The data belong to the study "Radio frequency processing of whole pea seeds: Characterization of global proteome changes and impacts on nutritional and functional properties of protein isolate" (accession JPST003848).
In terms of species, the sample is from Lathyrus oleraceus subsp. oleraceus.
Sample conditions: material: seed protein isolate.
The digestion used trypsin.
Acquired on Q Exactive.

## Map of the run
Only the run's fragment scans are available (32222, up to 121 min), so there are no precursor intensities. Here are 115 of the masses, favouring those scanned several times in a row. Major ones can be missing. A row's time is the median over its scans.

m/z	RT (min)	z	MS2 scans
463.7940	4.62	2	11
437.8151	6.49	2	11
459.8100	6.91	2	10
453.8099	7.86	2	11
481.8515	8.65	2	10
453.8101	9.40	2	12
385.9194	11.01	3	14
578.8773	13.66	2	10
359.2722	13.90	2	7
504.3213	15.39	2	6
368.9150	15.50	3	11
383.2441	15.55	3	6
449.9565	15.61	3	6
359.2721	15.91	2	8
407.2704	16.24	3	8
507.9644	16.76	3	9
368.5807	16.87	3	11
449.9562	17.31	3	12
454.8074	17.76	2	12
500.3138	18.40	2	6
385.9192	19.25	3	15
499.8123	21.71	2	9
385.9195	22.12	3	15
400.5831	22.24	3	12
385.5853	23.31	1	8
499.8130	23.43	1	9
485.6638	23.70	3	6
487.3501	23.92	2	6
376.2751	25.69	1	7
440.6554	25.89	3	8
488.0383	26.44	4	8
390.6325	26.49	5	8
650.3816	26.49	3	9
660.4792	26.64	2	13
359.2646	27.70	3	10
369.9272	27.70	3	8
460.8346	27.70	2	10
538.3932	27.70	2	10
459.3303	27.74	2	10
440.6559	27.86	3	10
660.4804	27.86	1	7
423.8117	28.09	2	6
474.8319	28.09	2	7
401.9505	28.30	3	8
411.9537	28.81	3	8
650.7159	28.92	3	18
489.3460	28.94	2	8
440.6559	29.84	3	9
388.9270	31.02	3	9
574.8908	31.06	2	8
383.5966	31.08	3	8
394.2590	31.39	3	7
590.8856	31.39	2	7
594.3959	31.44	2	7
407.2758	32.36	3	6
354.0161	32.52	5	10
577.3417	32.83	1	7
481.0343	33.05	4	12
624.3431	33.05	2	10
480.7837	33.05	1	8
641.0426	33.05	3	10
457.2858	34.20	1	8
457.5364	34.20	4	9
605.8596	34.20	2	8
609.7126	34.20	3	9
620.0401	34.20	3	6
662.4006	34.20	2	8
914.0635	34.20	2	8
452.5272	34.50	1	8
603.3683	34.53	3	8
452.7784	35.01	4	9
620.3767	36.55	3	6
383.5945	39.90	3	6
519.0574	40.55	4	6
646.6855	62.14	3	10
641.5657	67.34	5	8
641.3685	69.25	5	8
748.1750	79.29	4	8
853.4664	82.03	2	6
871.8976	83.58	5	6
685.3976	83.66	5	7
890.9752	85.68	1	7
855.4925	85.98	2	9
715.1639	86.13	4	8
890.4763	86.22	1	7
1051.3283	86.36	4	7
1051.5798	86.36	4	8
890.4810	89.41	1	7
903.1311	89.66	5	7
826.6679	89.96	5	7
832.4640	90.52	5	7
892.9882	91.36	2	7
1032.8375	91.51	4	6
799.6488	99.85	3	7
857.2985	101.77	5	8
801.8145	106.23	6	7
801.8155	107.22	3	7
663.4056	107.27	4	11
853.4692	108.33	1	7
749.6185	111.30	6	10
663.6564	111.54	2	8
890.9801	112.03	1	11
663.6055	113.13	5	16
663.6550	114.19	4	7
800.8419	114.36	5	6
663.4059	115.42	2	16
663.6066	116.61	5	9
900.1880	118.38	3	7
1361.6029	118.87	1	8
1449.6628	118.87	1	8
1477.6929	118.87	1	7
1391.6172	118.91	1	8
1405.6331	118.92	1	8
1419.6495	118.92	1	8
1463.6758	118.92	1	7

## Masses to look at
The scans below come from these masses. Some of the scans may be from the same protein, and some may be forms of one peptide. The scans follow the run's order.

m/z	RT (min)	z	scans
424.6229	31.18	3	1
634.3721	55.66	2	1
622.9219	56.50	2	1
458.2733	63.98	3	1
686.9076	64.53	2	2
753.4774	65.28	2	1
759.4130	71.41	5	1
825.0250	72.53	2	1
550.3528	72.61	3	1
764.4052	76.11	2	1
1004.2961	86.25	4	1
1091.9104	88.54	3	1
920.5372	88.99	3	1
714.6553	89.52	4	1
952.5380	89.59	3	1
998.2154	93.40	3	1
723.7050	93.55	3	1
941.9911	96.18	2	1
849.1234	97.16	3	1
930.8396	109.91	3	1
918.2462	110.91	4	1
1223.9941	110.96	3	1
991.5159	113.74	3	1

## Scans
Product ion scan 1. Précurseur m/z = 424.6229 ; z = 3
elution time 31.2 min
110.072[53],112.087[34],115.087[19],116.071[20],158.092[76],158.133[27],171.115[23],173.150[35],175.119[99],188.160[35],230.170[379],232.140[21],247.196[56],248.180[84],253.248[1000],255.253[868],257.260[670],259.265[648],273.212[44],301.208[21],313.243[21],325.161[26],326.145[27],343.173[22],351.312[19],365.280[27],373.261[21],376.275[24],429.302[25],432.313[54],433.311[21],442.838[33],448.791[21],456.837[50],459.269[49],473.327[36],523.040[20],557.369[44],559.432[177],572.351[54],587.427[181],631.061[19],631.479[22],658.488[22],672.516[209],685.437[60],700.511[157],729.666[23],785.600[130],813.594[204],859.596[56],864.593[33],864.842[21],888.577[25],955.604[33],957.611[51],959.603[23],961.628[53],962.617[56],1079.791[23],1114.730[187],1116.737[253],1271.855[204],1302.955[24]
Suggested sequence: [+229.1629]-K[+229.1629]IIVQGR (near certain, 99%)
From: CBS domain-containing protein cbsx3 (KIW84_021576, A0A9D5B9J6)
Marked peaks: immonium R-NH3 at 112.09; y1-NH3 at 158.09; y1 at 175.12; intact tag at 230.17; y2 at 232.14; y3-NH3 at 343.17; b4++ at 456.84; y4 at 459.27; a1 at 559.43; y5 at 572.35; b1 at 587.43; a2 at 672.52; y6 at 685.44; b2 at 700.51; a3 at 785.60; b3 at 813.59; prec at 1271.86

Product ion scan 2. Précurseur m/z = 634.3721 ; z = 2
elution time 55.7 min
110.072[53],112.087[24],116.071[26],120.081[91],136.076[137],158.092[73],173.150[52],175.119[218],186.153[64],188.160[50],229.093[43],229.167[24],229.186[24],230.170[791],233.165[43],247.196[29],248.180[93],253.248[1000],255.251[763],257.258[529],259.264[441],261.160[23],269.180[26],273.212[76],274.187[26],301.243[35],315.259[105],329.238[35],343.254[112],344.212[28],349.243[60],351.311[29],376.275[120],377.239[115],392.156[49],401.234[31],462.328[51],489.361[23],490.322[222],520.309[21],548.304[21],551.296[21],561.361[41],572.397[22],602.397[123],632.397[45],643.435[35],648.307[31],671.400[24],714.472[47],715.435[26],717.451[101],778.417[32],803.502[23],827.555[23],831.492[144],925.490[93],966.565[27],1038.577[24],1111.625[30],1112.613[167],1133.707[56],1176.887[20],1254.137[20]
Suggested sequence: [+229.1629]-IFINNYVR (near certain, 99%)
From: ER membrane protein complex subunit 1 (KIW84_050750, A0A9D4WM46)
Marked peaks: immonium R-NH3 at 112.09; immonium F at 120.08; immonium Y at 136.08; y1-NH3 at 158.09; y1 at 175.12; intact tag at 230.17; y2 at 274.19; a1 at 315.26; b1 at 343.25; internal-NNY at 392.16; a2 at 462.33; b2 at 490.32; y4 at 551.30; y5-NH3 at 648.31; b4 at 717.45; y6 at 778.42; a5 at 803.50; b5 at 831.49; y7 at 925.49

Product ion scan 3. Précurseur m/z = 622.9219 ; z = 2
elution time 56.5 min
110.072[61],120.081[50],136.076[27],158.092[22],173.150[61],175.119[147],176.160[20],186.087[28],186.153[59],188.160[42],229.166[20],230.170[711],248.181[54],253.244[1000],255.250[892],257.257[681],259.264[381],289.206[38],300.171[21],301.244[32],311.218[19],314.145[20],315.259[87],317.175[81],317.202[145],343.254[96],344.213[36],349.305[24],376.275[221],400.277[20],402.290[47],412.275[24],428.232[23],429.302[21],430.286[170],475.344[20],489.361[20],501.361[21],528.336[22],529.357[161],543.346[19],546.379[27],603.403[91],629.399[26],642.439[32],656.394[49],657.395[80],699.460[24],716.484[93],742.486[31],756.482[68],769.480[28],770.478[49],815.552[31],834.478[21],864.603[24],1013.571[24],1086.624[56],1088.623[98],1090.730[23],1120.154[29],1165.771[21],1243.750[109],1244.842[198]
Suggested sequence: [+229.1629]-SIVQVLK[+229.1629] (toss-up, 55%); or another sequence or form (toss-up, 45%)
Marked peaks: intact tag at 230.17; a1 at 289.21; b1 at 317.20; y1 at 376.28; a2 at 402.29; b2-H2O at 412.28; b2 at 430.29; y2 at 489.36; a3 at 501.36; b3 at 529.36; y4-NH3 at 699.46; y4 at 716.48; b5 at 756.48; y5 at 815.55

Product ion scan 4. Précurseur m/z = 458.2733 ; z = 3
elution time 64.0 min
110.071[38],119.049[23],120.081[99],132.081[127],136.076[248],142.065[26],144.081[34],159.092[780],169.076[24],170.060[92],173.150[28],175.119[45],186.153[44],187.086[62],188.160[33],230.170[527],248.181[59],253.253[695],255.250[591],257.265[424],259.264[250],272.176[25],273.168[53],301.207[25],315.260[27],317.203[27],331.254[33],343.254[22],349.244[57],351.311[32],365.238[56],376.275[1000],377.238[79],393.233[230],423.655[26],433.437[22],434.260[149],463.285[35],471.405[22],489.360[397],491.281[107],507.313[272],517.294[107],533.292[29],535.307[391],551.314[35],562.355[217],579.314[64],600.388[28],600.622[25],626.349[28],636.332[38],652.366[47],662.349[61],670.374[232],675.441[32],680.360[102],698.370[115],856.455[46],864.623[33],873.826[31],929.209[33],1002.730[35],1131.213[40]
Suggested sequence: [+229.1629]-FGTYWIK[+229.1629] (near certain, 98%)
From: Monodehydroascorbate reductase (Q40977)
Marked peaks: immonium F at 120.08; immonium Y at 136.08; immonium W at 159.09; intact tag at 230.17; a1 at 349.24; y1 at 376.28; b1 at 377.24; b2 at 434.26; y2 at 489.36; a3 at 507.31; b3-H2O at 517.29; b3 at 535.31; a4 at 670.37; y3 at 675.44; b4-H2O at 680.36; b4 at 698.37

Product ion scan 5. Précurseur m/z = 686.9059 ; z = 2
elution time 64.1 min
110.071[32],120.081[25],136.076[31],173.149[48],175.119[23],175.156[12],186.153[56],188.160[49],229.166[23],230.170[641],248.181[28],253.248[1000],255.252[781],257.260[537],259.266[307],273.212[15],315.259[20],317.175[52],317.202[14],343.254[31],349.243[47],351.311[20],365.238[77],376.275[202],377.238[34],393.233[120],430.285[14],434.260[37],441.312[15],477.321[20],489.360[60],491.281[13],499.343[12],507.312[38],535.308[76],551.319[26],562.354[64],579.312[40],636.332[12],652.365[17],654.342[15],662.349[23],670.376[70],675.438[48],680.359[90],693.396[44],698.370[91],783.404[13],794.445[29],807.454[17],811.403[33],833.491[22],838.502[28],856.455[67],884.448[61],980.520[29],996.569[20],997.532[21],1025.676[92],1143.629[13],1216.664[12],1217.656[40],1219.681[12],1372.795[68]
The same neutral mass as scan 4, in a different charge state and at about the same time. Recurring here: that scan's b1, b2, b3, b4, y1, y2 and y3.
Suggested sequence: [+229.1629]-FGTYWIK[+229.1629] (near certain, 99%)
From: Monodehydroascorbate reductase (Q40977)
Marked peaks: immonium F at 120.08; immonium Y at 136.08; intact tag at 230.17; a1 at 349.24; y1 at 376.28; b1 at 377.24; b2 at 434.26; y2 at 489.36; a3 at 507.31; b3 at 535.31; a4 at 670.38; y3 at 675.44; b4-H2O at 680.36; b4 at 698.37; y4 at 838.50; a5 at 856.46; b5 at 884.45; y6 at 996.57; b6 at 997.53; prec at 1372.80

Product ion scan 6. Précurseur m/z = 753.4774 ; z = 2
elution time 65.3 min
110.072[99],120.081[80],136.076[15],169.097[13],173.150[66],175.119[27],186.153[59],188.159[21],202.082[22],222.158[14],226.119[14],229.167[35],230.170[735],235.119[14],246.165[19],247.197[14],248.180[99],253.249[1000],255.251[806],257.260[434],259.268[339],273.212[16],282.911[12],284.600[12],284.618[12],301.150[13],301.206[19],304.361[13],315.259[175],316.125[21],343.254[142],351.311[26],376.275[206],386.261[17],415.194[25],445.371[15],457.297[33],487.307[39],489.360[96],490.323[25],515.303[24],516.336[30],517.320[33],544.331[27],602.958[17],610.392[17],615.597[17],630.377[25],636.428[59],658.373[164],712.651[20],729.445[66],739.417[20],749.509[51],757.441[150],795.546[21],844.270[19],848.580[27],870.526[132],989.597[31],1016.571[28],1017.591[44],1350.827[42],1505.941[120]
Suggested sequence: [+229.1629]-INSNVLFIK[+229.1629] (near certain, 99%)
From: ER membrane protein complex subunit 1 (KIW84_050750, A0A9D4WM46)
Marked peaks: immonium F at 120.08; intact tag at 230.17; internal-SNV at 301.15; a1 at 315.26; internal-NSN at 316.13; b1 at 343.25; y1 at 376.28; internal-NSNV at 415.19; b2 at 457.30; y2 at 489.36; a3 at 516.34; b3 at 544.33; a4 at 630.38; y3 at 636.43; b4 at 658.37; a5 at 729.45; y4 at 749.51; b5 at 757.44; y5 at 848.58; b6 at 870.53; a7 at 989.60; b7 at 1017.59; prec at 1505.94

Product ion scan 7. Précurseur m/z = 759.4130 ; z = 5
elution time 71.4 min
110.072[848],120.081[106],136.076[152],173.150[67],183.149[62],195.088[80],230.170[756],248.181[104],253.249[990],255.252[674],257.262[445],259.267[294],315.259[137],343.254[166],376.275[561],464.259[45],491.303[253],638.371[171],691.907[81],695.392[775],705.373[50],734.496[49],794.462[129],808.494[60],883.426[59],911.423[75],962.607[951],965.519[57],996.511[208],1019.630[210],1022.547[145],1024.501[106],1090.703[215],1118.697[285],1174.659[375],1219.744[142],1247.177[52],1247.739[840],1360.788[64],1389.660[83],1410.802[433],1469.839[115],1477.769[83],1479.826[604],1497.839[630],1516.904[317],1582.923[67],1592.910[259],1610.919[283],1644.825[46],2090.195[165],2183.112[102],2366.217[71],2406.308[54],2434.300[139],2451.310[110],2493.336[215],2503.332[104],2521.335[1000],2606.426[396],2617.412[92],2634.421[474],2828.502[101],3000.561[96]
Suggested sequence: [+229.1629]-FK[+229.1629]LDGVEYSLPLNRPPC[+45.9877]SLHGGNVGFDK[+229.1629] (very likely, 90%)
From: Aldose 1-epimerase (KIW84_010805, A0A9D4YN18)
Marked peaks: immonium H at 110.07; immonium F at 120.08; immonium Y at 136.08; internal-HG at 195.09; intact tag at 230.17; y1 at 376.28; y2 at 491.30; y3 at 638.37; y4 at 695.39; b2 at 734.50; y5 at 794.46; b4 at 962.61; y7 at 965.52; b5 at 1019.63; y8 at 1022.55; a6 at 1090.70; b6 at 1118.70; a7 at 1219.74; b7 at 1247.74; b8 at 1410.80; a9 at 1469.84; b9-H2O at 1479.83; b9 at 1497.84; a10 at 1582.92; b10-H2O at 1592.91; b10 at 1610.92; y18 at 2183.11; a17 at 2406.31; b17 at 2434.30; a18 at 2493.34; b18-H2O at 2503.33; b18 at 2521.34; a19 at 2606.43; b19-NH3 at 2617.41; b19 at 2634.42; b21 at 2828.50

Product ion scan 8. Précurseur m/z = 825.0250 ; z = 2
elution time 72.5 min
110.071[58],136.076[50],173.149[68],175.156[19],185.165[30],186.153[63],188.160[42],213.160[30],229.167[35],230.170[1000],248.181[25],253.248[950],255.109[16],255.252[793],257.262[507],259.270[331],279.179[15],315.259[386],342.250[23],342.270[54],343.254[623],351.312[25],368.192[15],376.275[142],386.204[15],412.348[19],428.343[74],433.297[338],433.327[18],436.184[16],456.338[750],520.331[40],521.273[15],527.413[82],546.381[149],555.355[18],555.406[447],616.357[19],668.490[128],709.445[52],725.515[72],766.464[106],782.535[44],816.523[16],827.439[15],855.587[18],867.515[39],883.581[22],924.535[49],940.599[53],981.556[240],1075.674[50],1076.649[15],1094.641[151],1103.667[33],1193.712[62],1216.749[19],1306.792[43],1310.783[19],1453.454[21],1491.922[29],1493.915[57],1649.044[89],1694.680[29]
Suggested sequence: [+229.1629]-ILVLGGTGYLGK[+229.1629] (near certain, 99%)
From: Phenylcoumaran benzylic ether reductase Betv6 (KIW84_024590, A0A9D5BCX8)
Marked peaks: immonium Y at 136.08; internal-LV-CO at 185.17; internal-LV at 213.16; intact tag at 230.17; a1 at 315.26; b1 at 343.25; y1 at 376.28; a2 at 428.34; y2 at 433.30; b2 at 456.34; a3 at 527.41; y3 at 546.38; b3 at 555.41; b4 at 668.49; y4 at 709.45; b5 at 725.52; y5 at 766.46; b6 at 782.54; a7 at 855.59; y6 at 867.52; b7 at 883.58; y7 at 924.54; b8 at 940.60; y8 at 981.56; a9 at 1075.67; y9 at 1094.64; b9 at 1103.67; y10 at 1193.71; b10 at 1216.75; y11 at 1306.79; prec at 1649.04

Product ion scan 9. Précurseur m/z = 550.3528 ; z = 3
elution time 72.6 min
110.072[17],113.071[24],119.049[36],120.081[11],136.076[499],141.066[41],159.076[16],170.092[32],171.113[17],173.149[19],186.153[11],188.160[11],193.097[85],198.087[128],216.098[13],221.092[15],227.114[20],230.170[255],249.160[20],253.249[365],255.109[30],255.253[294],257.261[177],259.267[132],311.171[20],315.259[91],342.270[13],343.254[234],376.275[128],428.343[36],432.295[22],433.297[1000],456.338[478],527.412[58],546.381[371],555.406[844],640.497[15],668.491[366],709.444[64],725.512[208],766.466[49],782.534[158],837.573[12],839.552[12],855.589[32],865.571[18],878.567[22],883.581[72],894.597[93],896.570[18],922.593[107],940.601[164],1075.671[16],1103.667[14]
The same neutral mass as scan 8, in a different charge state and at about the same time. The peaks in common include scan 8's b7, b8, b9, y1, y2, y3, y4 and y5.
Suggested sequence: [+229.1629]-ILVLGGTGYLGK[+229.1629] (near certain, 99%)
From: Phenylcoumaran benzylic ether reductase Betv6 (KIW84_024590, A0A9D5BCX8)
Marked peaks: immonium Y at 136.08; internal-GT-H2O at 141.07; internal-GT at 159.08; internal-LG at 171.11; internal-GY-CO at 193.10; internal-GGT-H2O at 198.09; internal-GGT at 216.10; internal-GY at 221.09; intact tag at 230.17; a1 at 315.26; b1 at 343.25; y1 at 376.28; a2 at 428.34; y2 at 433.30; b2 at 456.34; a3 at 527.41; y3 at 546.38; b3 at 555.41; a4 at 640.50; b4 at 668.49; y4 at 709.44; b5 at 725.51; y5 at 766.47; b6 at 782.53; a7 at 855.59; b7-H2O at 865.57; b7 at 883.58; b8-H2O at 922.59; b8 at 940.60; a9 at 1075.67; b9 at 1103.67

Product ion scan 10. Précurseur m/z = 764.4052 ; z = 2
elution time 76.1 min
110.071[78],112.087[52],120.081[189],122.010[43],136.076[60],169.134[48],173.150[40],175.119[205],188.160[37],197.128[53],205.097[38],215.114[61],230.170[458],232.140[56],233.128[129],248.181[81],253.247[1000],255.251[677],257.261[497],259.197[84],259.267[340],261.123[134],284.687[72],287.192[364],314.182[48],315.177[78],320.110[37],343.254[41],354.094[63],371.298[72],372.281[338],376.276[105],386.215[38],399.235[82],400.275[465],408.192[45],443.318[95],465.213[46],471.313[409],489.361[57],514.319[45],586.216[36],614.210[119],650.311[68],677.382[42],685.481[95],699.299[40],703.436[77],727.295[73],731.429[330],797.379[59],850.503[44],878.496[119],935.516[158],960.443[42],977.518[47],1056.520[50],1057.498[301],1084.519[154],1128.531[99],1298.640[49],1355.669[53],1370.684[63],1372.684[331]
Suggested sequence: [+229.1629]-GLAPYFGC[+45.9877]IVGR (very likely, 90%)
From: Aldose 1-epimerase (KIW84_010805, A0A9D4YN18)
Marked peaks: immonium R-NH3 at 112.09; immonium F at 120.08; immonium Y at 136.08; y1 at 175.12; y2-NH3 at 215.11; intact tag at 230.17; y2 at 232.14; a1 at 259.20; b1 at 287.19; y3-NH3 at 314.18; internal-GC[+45.9877]I at 320.11; internal-FGC[+45.9877] at 354.09; a2 at 372.28; b2 at 400.28; internal-PYF at 408.19; a3 at 443.32; internal-PYFG at 465.21; b3 at 471.31; internal-PYFGC[+45.9877] at 614.21; y6 at 650.31; a5 at 703.44; internal-PYFGC[+45.9877]I at 727.30; b5 at 731.43; y7 at 797.38; a6 at 850.50; b6 at 878.50; b7 at 935.52; y8 at 960.44; a8 at 1056.52; y9 at 1057.50; b8 at 1084.52; y10 at 1128.53

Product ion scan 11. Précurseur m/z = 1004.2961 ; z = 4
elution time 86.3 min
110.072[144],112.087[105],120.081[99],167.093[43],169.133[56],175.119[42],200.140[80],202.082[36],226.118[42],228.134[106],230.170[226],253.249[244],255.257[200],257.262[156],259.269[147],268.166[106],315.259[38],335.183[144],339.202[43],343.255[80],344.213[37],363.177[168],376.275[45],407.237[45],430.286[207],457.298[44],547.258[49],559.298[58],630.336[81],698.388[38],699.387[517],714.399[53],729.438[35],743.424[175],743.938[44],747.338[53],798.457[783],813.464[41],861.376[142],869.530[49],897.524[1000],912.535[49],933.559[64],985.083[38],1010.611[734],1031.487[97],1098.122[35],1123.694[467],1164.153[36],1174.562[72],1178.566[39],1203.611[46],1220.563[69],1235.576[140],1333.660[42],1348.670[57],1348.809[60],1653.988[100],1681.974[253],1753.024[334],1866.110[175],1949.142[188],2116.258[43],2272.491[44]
Suggested sequence: [+229.1629]-LSPGDVVIIPAGHPVAITASSNLNLLAFGINAEN[+0.9840]NER (long shot, 15%); or [+229.1629]-LSPGDVVIIPAGHPVAITASSNLNLLAFGIN[+0.9840]AENNER (long shot, 15%); or [+229.1629]-LSPGDVVIIPAGHPVAITASSNLNLLAFGINAENN[+0.9840]ER (long shot, 10%); or another sequence or form (toss-up, 60%)
Positional isomers that this scan does not fully resolve.
From: Cvc protein (cvc, B0BCJ6, Lathyrus oleraceus), if the peptide is right
Marked peaks for the first candidate: immonium H at 110.07; immonium R-NH3 at 112.09; immonium F at 120.08; y1 at 175.12; internal-NL-CO at 200.14; internal-SN at 202.08; internal-PAG at 226.12; internal-NL at 228.13; intact tag at 230.17; internal-PVA at 268.17; a1 at 315.26; internal-IPAG at 339.20; b1 at 343.26; internal-PAGH at 363.18; b2 at 430.29; internal-PAGHPV at 559.30; b5 at 699.39; b6 at 798.46; a7 at 869.53; b7 at 897.52; b17++ at 933.56; b8 at 1010.61; b9 at 1123.69; y11 at 1235.58; b12 at 1348.81; a15 at 1653.99; b15 at 1681.97; b16 at 1753.02; b17 at 1866.11; b18-H2O at 1949.14

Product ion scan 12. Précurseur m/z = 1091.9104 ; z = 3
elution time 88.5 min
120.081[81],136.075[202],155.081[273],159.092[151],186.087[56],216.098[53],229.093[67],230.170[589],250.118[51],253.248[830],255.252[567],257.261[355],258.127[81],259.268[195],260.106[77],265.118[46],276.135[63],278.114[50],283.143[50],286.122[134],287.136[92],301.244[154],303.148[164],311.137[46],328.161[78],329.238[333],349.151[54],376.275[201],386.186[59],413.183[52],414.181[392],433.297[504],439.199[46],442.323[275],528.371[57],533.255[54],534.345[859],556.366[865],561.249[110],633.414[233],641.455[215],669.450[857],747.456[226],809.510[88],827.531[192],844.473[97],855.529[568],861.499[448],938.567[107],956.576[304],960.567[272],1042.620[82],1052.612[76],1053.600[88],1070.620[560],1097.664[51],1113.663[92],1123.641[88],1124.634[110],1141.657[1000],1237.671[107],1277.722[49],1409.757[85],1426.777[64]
Suggested sequence: [+229.1629]-VLNLWTNAPGMQFYTANYVNNVTGK[+229.1629] (near certain, 99%)
From: Aldose 1-epimerase (KIW84_010805, A0A9D4YN18)
Marked peaks: immonium F at 120.08; immonium Y at 136.08; internal-PG at 155.08; immonium W at 159.09; internal-NA at 186.09; internal-TN at 216.10; internal-NN at 229.09; intact tag at 230.17; internal-NY-CO at 250.12; internal-MQ at 260.11; internal-YT at 265.12; internal-QF at 276.14; internal-NY at 278.11; internal-FY-CO at 283.14; internal-PGM at 286.12; internal-TNA at 287.14; a1 at 301.24; internal-FY at 311.14; internal-VNN at 328.16; b1 at 329.24; internal-ANY at 349.15; y1 at 376.28; internal-PGMQ at 414.18; y2 at 433.30; internal-QFY at 439.20; b2 at 442.32; a3 at 528.37; y3 at 534.35; b3 at 556.37; internal-PGMQF at 561.25; y4 at 633.41; a4 at 641.46; b4 at 669.45; y5 at 747.46; a5 at 827.53; y6-NH3 at 844.47; b5 at 855.53; y6 at 861.50; b6-H2O at 938.57; b6 at 956.58; y7 at 960.57; a7 at 1042.62; b7-H2O at 1052.61; b7-NH3 at 1053.60; b7 at 1070.62; a8 at 1113.66; y8 at 1123.64; b8-NH3 at 1124.63; b8 at 1141.66; y9 at 1237.67; b10-H2O at 1277.72; y11 at 1409.76; b11 at 1426.78

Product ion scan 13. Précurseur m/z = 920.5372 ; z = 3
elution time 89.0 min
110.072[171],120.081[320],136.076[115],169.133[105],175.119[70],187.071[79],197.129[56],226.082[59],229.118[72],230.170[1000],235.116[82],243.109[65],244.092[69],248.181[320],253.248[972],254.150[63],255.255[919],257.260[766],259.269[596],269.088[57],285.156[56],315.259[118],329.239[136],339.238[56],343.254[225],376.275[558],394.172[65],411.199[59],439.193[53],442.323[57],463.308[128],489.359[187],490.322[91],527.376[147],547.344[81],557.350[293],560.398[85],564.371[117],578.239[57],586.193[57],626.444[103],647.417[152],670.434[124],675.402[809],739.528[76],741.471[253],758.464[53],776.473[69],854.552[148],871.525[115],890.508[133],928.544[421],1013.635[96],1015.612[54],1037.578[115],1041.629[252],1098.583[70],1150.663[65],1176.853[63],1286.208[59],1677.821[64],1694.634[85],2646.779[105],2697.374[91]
Suggested sequence: [+229.1629]-IFGQPVGIIGNNGILFNESALK[+229.1629] (near certain, 99%)
From: methylcrotonoyl-CoA carboxylase (KIW84_073215, A0A9D4VN19)
Marked peaks: immonium F at 120.08; intact tag at 230.17; internal-PVG at 254.15; internal-IGN at 285.16; a1 at 315.26; b1 at 343.25; y1 at 376.28; y2 at 489.36; b2 at 490.32; b3 at 547.34; y3 at 560.40; b4 at 675.40; y5-H2O at 758.46; y5 at 776.47; b6 at 871.53; y6 at 890.51; b7 at 928.54; a8 at 1013.64; y7 at 1037.58; b8 at 1041.63; y8 at 1150.66

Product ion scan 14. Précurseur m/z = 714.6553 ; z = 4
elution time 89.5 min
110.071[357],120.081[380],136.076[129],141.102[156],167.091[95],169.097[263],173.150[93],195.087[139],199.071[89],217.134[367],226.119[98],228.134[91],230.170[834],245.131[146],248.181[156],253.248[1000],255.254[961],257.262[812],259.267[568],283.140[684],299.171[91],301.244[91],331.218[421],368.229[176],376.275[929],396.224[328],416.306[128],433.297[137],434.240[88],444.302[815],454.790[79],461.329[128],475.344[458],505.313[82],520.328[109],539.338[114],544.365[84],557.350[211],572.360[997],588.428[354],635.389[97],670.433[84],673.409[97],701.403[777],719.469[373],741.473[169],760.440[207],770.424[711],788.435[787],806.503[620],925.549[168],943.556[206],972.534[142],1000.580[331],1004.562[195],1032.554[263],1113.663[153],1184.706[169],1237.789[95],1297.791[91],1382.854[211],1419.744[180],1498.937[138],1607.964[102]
Suggested sequence: [+229.1629]-TIQESPFPANLMLALGHSMLVK[+229.1629] (near certain, 99%)
From: Phenylcoumaran benzylic ether reductase Betv6 (KIW84_024590, A0A9D5BCX8)
Marked peaks: immonium H at 110.07; immonium F at 120.08; internal-PA-CO at 141.10; internal-GH-CO at 167.09; internal-PA at 169.10; internal-GH at 195.09; internal-PF-CO at 217.13; internal-NL at 228.13; intact tag at 230.17; internal-PF at 245.13; internal-PAN at 283.14; internal-ANL at 299.17; b1 at 331.22; y1 at 376.28; internal-PANL at 396.22; a2 at 416.31; b2 at 444.30; y2 at 475.34; a3 at 544.37; b3 at 572.36; y3 at 588.43; a4 at 673.41; b4 at 701.40; y4 at 719.47; a5 at 760.44; b5-H2O at 770.42; b5 at 788.44; y5 at 806.50; y6-H2O at 925.55; y6 at 943.56; y7 at 1000.58; a7 at 1004.56; b7 at 1032.55; y8 at 1113.66; y9 at 1184.71; y10 at 1297.79

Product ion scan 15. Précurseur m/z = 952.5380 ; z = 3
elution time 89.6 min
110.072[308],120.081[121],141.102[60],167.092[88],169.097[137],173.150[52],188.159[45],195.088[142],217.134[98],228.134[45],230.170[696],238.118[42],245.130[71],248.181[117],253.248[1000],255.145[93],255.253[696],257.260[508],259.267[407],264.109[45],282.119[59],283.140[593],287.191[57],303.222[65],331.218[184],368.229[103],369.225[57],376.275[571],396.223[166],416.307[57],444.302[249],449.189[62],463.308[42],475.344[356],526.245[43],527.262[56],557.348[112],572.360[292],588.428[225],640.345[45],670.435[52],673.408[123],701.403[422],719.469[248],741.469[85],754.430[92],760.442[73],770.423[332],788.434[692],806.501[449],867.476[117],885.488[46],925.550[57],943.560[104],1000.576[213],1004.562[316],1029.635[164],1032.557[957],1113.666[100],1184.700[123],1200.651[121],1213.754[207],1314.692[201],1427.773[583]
Same neutral mass as scan 14, in a different charge state and at about the same time. Recurring here: that scan's y2, y3, y4, y5, y6, y7, y8 and y9.
Suggested sequence: [+229.1629]-TIQESPFPANLMLALGHSMLVK[+229.1629] (near certain, 99%)
From: Phenylcoumaran benzylic ether reductase Betv6 (KIW84_024590, A0A9D5BCX8)
Marked peaks: immonium H at 110.07; immonium F at 120.08; internal-PA-CO at 141.10; internal-GH-CO at 167.09; internal-PA at 169.10; internal-GH at 195.09; internal-PF-CO at 217.13; internal-NL at 228.13; intact tag at 230.17; internal-PF at 245.13; internal-GHS-H2O at 264.11; internal-GHS at 282.12; internal-PAN at 283.14; a1 at 303.22; b1 at 331.22; y1 at 376.28; internal-PANL at 396.22; a2 at 416.31; b2 at 444.30; y2 at 475.34; internal-PFPAN at 527.26; b3 at 572.36; y3 at 588.43; internal-PFPANL at 640.35; a4 at 673.41; b4 at 701.40; y4 at 719.47; a5 at 760.44; b5-H2O at 770.42; b5 at 788.43; y5 at 806.50; b6-H2O at 867.48; b6 at 885.49; y6-H2O at 925.55; y6 at 943.56; y7 at 1000.58; a7 at 1004.56; b7 at 1032.56; y8 at 1113.67; y9 at 1184.70; b9 at 1200.65; b10 at 1314.69; b11 at 1427.77

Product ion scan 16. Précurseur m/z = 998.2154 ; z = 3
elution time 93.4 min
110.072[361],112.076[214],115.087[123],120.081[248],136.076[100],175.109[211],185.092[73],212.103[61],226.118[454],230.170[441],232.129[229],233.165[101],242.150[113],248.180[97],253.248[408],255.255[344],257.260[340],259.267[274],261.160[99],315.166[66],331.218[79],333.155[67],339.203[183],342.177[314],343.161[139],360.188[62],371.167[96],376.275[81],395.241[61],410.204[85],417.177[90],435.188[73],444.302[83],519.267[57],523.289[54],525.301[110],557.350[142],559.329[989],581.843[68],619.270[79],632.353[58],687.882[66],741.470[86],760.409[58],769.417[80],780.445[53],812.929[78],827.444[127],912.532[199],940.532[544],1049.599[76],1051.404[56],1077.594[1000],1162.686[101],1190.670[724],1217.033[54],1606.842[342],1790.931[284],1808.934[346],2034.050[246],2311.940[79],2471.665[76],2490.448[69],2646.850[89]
Suggested sequence: unassigned

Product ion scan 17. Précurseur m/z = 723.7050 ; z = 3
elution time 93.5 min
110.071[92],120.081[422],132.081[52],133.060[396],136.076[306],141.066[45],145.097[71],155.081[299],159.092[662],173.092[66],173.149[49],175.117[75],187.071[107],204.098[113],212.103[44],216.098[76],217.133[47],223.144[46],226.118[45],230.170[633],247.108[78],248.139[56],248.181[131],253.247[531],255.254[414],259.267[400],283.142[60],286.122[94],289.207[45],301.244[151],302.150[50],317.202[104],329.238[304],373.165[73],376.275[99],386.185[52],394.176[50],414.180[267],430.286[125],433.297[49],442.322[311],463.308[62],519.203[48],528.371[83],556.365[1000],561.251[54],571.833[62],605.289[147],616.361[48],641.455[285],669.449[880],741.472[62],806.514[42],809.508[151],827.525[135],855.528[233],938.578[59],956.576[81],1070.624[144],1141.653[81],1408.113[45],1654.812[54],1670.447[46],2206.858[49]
Relative to scan 12, this peptide measures about 1104.62 Da lighter. Shared peaks include scan 12's b1, b2, b3, b4, b5, b6, b7 and b8.
Suggested sequence: [+229.1629]-VLNLWTNAPGMQFYTAN (near certain, 99%)
From: Aldose 1-epimerase (KIW84_010805, A0A9D4YN18)
Marked peaks: immonium F at 120.08; y1 at 133.06; immonium Y at 136.08; internal-TA-CO at 145.10; internal-PG at 155.08; immonium W at 159.09; internal-TA at 173.09; y2-NH3 at 187.07; y2 at 204.10; internal-TN at 216.10; internal-APG at 226.12; intact tag at 230.17; internal-NAP at 283.14; internal-PGM at 286.12; a1 at 301.24; b1 at 329.24; internal-PGMQ at 414.18; b2 at 442.32; a3 at 528.37; b3 at 556.37; internal-PGMQF at 561.25; a4 at 641.46; b4 at 669.45; b5 at 855.53; b6 at 956.58; b7 at 1070.62; b8 at 1141.65

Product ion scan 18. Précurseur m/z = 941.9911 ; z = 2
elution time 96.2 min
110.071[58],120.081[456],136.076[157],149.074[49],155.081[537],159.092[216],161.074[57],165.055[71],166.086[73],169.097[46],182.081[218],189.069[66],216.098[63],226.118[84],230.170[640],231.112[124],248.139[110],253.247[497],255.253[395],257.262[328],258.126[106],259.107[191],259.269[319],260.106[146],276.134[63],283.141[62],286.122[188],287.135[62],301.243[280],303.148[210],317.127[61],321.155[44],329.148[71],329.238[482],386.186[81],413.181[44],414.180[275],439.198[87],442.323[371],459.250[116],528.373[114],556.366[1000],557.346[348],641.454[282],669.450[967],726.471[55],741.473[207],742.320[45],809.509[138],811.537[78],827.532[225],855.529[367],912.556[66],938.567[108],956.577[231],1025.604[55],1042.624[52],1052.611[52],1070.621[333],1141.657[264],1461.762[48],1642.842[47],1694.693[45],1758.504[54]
Against scan 17, this peptide measures about 286.13 Da lighter. Recurring here: that scan's b1, b2, b3, b4, b5, b6, b7 and b8.
Suggested sequence: [+229.1629]-VLNLWTNAPGMQFY (near certain, 99%)
From: Aldose 1-epimerase (KIW84_010805, A0A9D4YN18)
Marked peaks: immonium F at 120.08; immonium Y at 136.08; internal-PG at 155.08; immonium W at 159.09; internal-GM-CO at 161.07; internal-AP at 169.10; y1 at 182.08; internal-GM at 189.07; internal-TN at 216.10; internal-APG at 226.12; intact tag at 230.17; internal-QF-CO at 248.14; internal-MQ at 260.11; internal-QF at 276.13; internal-NAP at 283.14; internal-PGM at 286.12; internal-TNA at 287.14; a1 at 301.24; internal-GMQ at 317.13; y2 at 329.15; b1 at 329.24; internal-PGMQ at 414.18; y3-H2O at 439.20; b2 at 442.32; a3 at 528.37; b3 at 556.37; a4 at 641.45; b4 at 669.45; y6 at 742.32; a5 at 827.53; b5 at 855.53; b6-H2O at 938.57; b6 at 956.58; a7 at 1042.62; b7-H2O at 1052.61; b7 at 1070.62; b8 at 1141.66

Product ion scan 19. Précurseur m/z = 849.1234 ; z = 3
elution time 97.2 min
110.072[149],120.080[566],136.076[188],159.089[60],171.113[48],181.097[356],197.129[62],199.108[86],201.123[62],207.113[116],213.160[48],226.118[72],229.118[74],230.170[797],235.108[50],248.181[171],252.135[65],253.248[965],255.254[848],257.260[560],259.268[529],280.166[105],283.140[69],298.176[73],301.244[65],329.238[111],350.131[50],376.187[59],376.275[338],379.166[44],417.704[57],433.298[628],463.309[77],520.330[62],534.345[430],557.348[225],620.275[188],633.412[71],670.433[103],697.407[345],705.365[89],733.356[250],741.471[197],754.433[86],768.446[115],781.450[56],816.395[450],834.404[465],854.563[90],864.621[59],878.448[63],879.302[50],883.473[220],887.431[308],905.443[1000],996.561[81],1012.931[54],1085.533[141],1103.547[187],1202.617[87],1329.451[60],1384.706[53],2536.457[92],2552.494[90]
Suggested sequence: [+229.1629]-C[+45.9877]GPSLTAPTVLSFLDAYTGK[+229.1629] (very likely, 90%)
From: ER membrane protein complex subunit 1 (KIW84_050750, A0A9D4WM46)
Marked peaks: immonium F at 120.08; immonium Y at 136.08; internal-PT-CO at 171.11; internal-PT-H2O at 181.10; internal-PT at 199.11; internal-SL at 201.12; internal-SF-CO at 207.11; internal-VL at 213.16; internal-LD at 229.12; intact tag at 230.17; internal-SF at 235.11; internal-PSL-H2O at 280.17; internal-PSL at 298.18; internal-FLD at 376.19; y1 at 376.28; b1 at 379.17; y2 at 433.30; y3 at 534.35; b4 at 620.28; y4 at 697.41; a5 at 705.37; b5 at 733.36; y5 at 768.45; b6-H2O at 816.40; b6 at 834.40; y6 at 883.47; b7-H2O at 887.43; b7 at 905.44; y7 at 996.56; b9-H2O at 1085.53; b9 at 1103.55; b10 at 1202.62; b12-H2O at 1384.71

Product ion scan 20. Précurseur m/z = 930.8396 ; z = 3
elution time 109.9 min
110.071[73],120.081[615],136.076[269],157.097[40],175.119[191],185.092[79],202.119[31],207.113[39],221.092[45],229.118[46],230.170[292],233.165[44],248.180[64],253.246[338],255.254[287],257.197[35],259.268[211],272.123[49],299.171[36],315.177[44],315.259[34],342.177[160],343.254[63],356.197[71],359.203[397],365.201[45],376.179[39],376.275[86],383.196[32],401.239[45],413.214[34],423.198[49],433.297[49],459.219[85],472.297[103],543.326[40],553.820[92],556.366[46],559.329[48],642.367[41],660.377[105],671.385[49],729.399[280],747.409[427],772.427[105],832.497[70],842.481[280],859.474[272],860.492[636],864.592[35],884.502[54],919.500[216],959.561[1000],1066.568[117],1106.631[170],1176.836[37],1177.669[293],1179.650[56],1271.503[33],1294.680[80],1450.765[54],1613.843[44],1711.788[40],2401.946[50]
Suggested sequence: [+229.1629]-LESTSLVFAYGVDLFFTQIAPSR (near certain, 99%)
From: ER membrane protein complex subunit 1 (KIW84_050750, A0A9D4WM46)
Marked peaks: immonium F at 120.08; immonium Y at 136.08; internal-GV at 157.10; y1 at 175.12; internal-PS at 185.09; y4-NH3++ at 207.11; internal-YG at 221.09; internal-DL at 229.12; intact tag at 230.17; internal-GVD at 272.12; a1 at 315.26; y3-NH3 at 342.18; b1 at 343.25; y3 at 359.20; internal-TSLV at 401.24; y4-NH3 at 413.21; b2 at 472.30; y5 at 543.33; b3 at 559.33; b4-H2O at 642.37; b4 at 660.38; y6 at 671.39; b5-H2O at 729.40; b5 at 747.41; y7 at 772.43; a6 at 832.50; b6-H2O at 842.48; b6 at 860.49; y8 at 919.50; b7 at 959.56; y9 at 1066.57; b8 at 1106.63; b9 at 1177.67; y10 at 1179.65; y11 at 1294.68; y13 at 1450.77; y14 at 1613.84

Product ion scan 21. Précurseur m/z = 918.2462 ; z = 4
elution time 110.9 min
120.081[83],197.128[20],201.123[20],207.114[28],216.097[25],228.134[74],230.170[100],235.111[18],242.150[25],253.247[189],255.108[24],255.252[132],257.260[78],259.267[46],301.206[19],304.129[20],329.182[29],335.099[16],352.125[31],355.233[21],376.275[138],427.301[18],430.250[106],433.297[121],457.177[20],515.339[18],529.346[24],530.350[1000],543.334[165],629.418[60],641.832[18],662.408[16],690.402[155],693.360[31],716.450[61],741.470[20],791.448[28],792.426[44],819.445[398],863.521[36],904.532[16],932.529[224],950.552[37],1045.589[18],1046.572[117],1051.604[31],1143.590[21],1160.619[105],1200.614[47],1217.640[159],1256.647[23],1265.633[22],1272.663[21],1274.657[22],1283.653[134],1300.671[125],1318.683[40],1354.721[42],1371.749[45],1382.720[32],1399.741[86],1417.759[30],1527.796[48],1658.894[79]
Suggested sequence: [+229.1629]-AEIFELNNGTVQLLVTNLGC[+45.9877]TITSFSVPGK[+229.1629] (very likely, 90%)
From: Aldose 1-epimerase (KIW84_010805, A0A9D4YN18)
Marked peaks: immonium F at 120.08; internal-VP at 197.13; internal-TV at 201.12; internal-TN at 216.10; internal-LN at 228.13; intact tag at 230.17; internal-QL at 242.15; b1 at 301.21; internal-TVQ at 329.18; internal-QLL at 355.23; y1 at 376.28; b2 at 430.25; y2 at 433.30; a3 at 515.34; y3 at 530.35; b3 at 543.33; y4 at 629.42; a4 at 662.41; b4 at 690.40; y5 at 716.45; a5 at 791.45; b5 at 819.45; y6 at 863.52; a6 at 904.53; b6 at 932.53; y7 at 950.55; b7 at 1046.57; y8 at 1051.60; b8-NH3 at 1143.59; b8 at 1160.62; b9-NH3 at 1200.61; b9 at 1217.64; b10-H2O at 1300.67; b10 at 1318.68; b11-H2O at 1399.74; b11 at 1417.76; b12-H2O at 1527.80; b13 at 1658.89

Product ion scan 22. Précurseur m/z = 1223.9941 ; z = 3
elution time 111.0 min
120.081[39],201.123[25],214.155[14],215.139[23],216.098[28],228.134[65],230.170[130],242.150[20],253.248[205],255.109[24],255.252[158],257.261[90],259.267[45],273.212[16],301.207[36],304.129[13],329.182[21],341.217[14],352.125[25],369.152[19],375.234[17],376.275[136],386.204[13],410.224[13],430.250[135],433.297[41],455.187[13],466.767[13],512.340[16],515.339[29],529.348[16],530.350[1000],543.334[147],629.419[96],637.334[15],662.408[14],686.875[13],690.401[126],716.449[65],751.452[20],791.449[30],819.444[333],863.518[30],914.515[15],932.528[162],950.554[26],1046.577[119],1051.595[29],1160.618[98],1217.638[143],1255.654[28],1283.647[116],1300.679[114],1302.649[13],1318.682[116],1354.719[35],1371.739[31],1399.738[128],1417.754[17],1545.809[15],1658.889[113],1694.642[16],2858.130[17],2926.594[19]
Same neutral mass as scan 21, in a different charge state and at about the same time. The peaks in common include scan 21's y1, y2, y3, y4, y5, y6, y7 and y8.
Suggested sequence: [+229.1629]-AEIFELNNGTVQLLVTNLGC[+45.9877]TITSFSVPGK[+229.1629] (very likely, 90%)
From: Aldose 1-epimerase (KIW84_010805, A0A9D4YN18)
Marked peaks: immonium F at 120.08; internal-TV at 201.12; internal-QL-CO at 214.16; internal-TI at 215.14; internal-TN at 216.10; internal-LN at 228.13; intact tag at 230.17; internal-QL at 242.15; a1 at 273.21; b1 at 301.21; internal-TVQ at 329.18; internal-VQL at 341.22; y1 at 376.28; internal-GTVQ at 386.20; b2 at 430.25; y2 at 433.30; y3-H2O at 512.34; a3 at 515.34; y3 at 530.35; b3 at 543.33; y4 at 629.42; a4 at 662.41; b4 at 690.40; y5 at 716.45; a5 at 791.45; b5 at 819.44; y6 at 863.52; b6-H2O at 914.52; b6 at 932.53; y7 at 950.55; b7 at 1046.58; y8 at 1051.60; b8 at 1160.62; b9 at 1217.64; b10-H2O at 1300.68; b10 at 1318.68; b11-H2O at 1399.74; b11 at 1417.75; b12 at 1545.81; b13 at 1658.89

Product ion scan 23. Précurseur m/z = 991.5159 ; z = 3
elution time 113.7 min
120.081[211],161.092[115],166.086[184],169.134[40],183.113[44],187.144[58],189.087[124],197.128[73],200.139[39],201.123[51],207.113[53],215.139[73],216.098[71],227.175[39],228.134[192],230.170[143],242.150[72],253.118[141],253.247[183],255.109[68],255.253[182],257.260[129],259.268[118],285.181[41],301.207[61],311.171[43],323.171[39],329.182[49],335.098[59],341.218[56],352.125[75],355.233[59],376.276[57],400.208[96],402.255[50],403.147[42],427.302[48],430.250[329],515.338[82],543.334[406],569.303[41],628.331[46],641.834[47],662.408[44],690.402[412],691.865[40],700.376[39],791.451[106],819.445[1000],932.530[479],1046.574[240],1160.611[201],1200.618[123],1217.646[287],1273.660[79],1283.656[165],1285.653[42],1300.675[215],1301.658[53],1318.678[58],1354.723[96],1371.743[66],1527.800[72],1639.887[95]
Against scan 21, the neutral mass is about 697.43 Da lighter. Recurring here: that scan's b3, b4, b5, b6, b7, b8, b9 and b10. Shifted by that mass: scan 21's y6 to 166.09 (y1 here), y7 to 253.12 (y2 here).
Suggested sequence: [+229.1629]-AEIFELNNGTVQLLVTNLGC[+45.9877]TITSF (very likely, 90%)
From: Aldose 1-epimerase (KIW84_010805, A0A9D4YN18)
Marked peaks: immonium F at 120.08; internal-TS-CO at 161.09; y1 at 166.09; internal-TV-H2O at 183.11; internal-TI-CO at 187.14; internal-TS at 189.09; internal-TI-H2O at 197.13; internal-LN-CO at 200.14; internal-TV at 201.12; internal-TI at 215.14; internal-TN at 216.10; internal-LL at 227.18; internal-LN at 228.13; intact tag at 230.17; internal-QL at 242.15; y2 at 253.12; b1 at 301.21; internal-TVQ-H2O at 311.17; internal-TVQ at 329.18; internal-VQL at 341.22; internal-QLL at 355.23; a2 at 402.26; b2 at 430.25; a3 at 515.34; b3 at 543.33; a4 at 662.41; b4 at 690.40; a5 at 791.45; b5 at 819.45; b6 at 932.53; b7 at 1046.57; b8 at 1160.61; b9-NH3 at 1200.62; b9 at 1217.65; b10-H2O at 1300.68; b10-NH3 at 1301.66; b10 at 1318.68; b12-H2O at 1527.80

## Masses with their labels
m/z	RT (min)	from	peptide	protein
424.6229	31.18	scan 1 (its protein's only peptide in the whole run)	[+229.1629]-K[+229.1629]IIVQGR	CBS domain-containing protein cbsx3 (A0A9D5B9J6) (rests on one peptide)
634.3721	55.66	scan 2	[+229.1629]-IFINNYVR	ER membrane protein complex subunit 1 (A0A9D4WM46)
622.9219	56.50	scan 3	[+229.1629]-SIVQVLK[+229.1629] (uncertain)	-
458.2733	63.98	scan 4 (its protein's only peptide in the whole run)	[+229.1629]-FGTYWIK[+229.1629]	Monodehydroascorbate reductase (Q40977) (rests on one peptide)
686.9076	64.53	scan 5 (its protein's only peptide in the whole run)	[+229.1629]-FGTYWIK[+229.1629]	Monodehydroascorbate reductase (Q40977) (rests on one peptide)
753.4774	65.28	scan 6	[+229.1629]-INSNVLFIK[+229.1629]	ER membrane protein complex subunit 1 (A0A9D4WM46)
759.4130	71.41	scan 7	[+229.1629]-FK[+229.1629]LDGVEYSLPLNRPPC[+45.9877]SLHGGNVGFDK[+229.1629]	Aldose 1-epimerase (A0A9D4YN18)
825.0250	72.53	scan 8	[+229.1629]-ILVLGGTGYLGK[+229.1629]	Phenylcoumaran benzylic ether reductase Betv6 (A0A9D5BCX8)
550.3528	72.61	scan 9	[+229.1629]-ILVLGGTGYLGK[+229.1629]	Phenylcoumaran benzylic ether reductase Betv6 (A0A9D5BCX8)
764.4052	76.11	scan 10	[+229.1629]-GLAPYFGC[+45.9877]IVGR	Aldose 1-epimerase (A0A9D4YN18)
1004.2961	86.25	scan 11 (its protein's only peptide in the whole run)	[+229.1629]-LSPGDVVIIPAGHPVAITASSNLNLLAFGINAEN[+0.9840]NER (only a guess)	cvc, if the peptide is right (rests on one peptide)
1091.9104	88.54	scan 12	[+229.1629]-VLNLWTNAPGMQFYTANYVNNVTGK[+229.1629]	Aldose 1-epimerase (A0A9D4YN18)
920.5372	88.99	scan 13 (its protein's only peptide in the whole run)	[+229.1629]-IFGQPVGIIGNNGILFNESALK[+229.1629]	methylcrotonoyl-CoA carboxylase (A0A9D4VN19) (rests on one peptide)
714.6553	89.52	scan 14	[+229.1629]-TIQESPFPANLMLALGHSMLVK[+229.1629]	Phenylcoumaran benzylic ether reductase Betv6 (A0A9D5BCX8)
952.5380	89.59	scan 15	[+229.1629]-TIQESPFPANLMLALGHSMLVK[+229.1629]	Phenylcoumaran benzylic ether reductase Betv6 (A0A9D5BCX8)
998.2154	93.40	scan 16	no label	-
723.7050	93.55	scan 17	[+229.1629]-VLNLWTNAPGMQFYTAN	Aldose 1-epimerase (A0A9D4YN18)
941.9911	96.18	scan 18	[+229.1629]-VLNLWTNAPGMQFY	Aldose 1-epimerase (A0A9D4YN18)
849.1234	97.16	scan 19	[+229.1629]-C[+45.9877]GPSLTAPTVLSFLDAYTGK[+229.1629]	ER membrane protein complex subunit 1 (A0A9D4WM46)
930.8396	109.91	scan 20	[+229.1629]-LESTSLVFAYGVDLFFTQIAPSR	ER membrane protein complex subunit 1 (A0A9D4WM46)
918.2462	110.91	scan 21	[+229.1629]-AEIFELNNGTVQLLVTNLGC[+45.9877]TITSFSVPGK[+229.1629]	Aldose 1-epimerase (A0A9D4YN18)
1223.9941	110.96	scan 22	[+229.1629]-AEIFELNNGTVQLLVTNLGC[+45.9877]TITSFSVPGK[+229.1629]	Aldose 1-epimerase (A0A9D4YN18)
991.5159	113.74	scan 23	[+229.1629]-AEIFELNNGTVQLLVTNLGC[+45.9877]TITSF	Aldose 1-epimerase (A0A9D4YN18)

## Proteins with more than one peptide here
- Scans 2, 6, 19 and 20: 4 peptides of ER membrane protein complex subunit 1 (KIW84_050750, A0A9D4WM46). These scans cover residues 288-296, 369-376, 552-571 and 917-939 of its 981 residues.
- Scans 7, 10, 12, 17, 18, 21, 22 and 23: 7 peptides of Aldose 1-epimerase (KIW84_010805, A0A9D4YN18). These scans cover residues 8-37, 57-68, 78-105 and 262-286 of its 335 residues.
- Scans 8, 9, 14 and 15: 2 peptides of Phenylcoumaran benzylic ether reductase Betv6 (KIW84_024590, A0A9D5BCX8). These scans cover residues 7-18 and 251-272 of its 308 residues.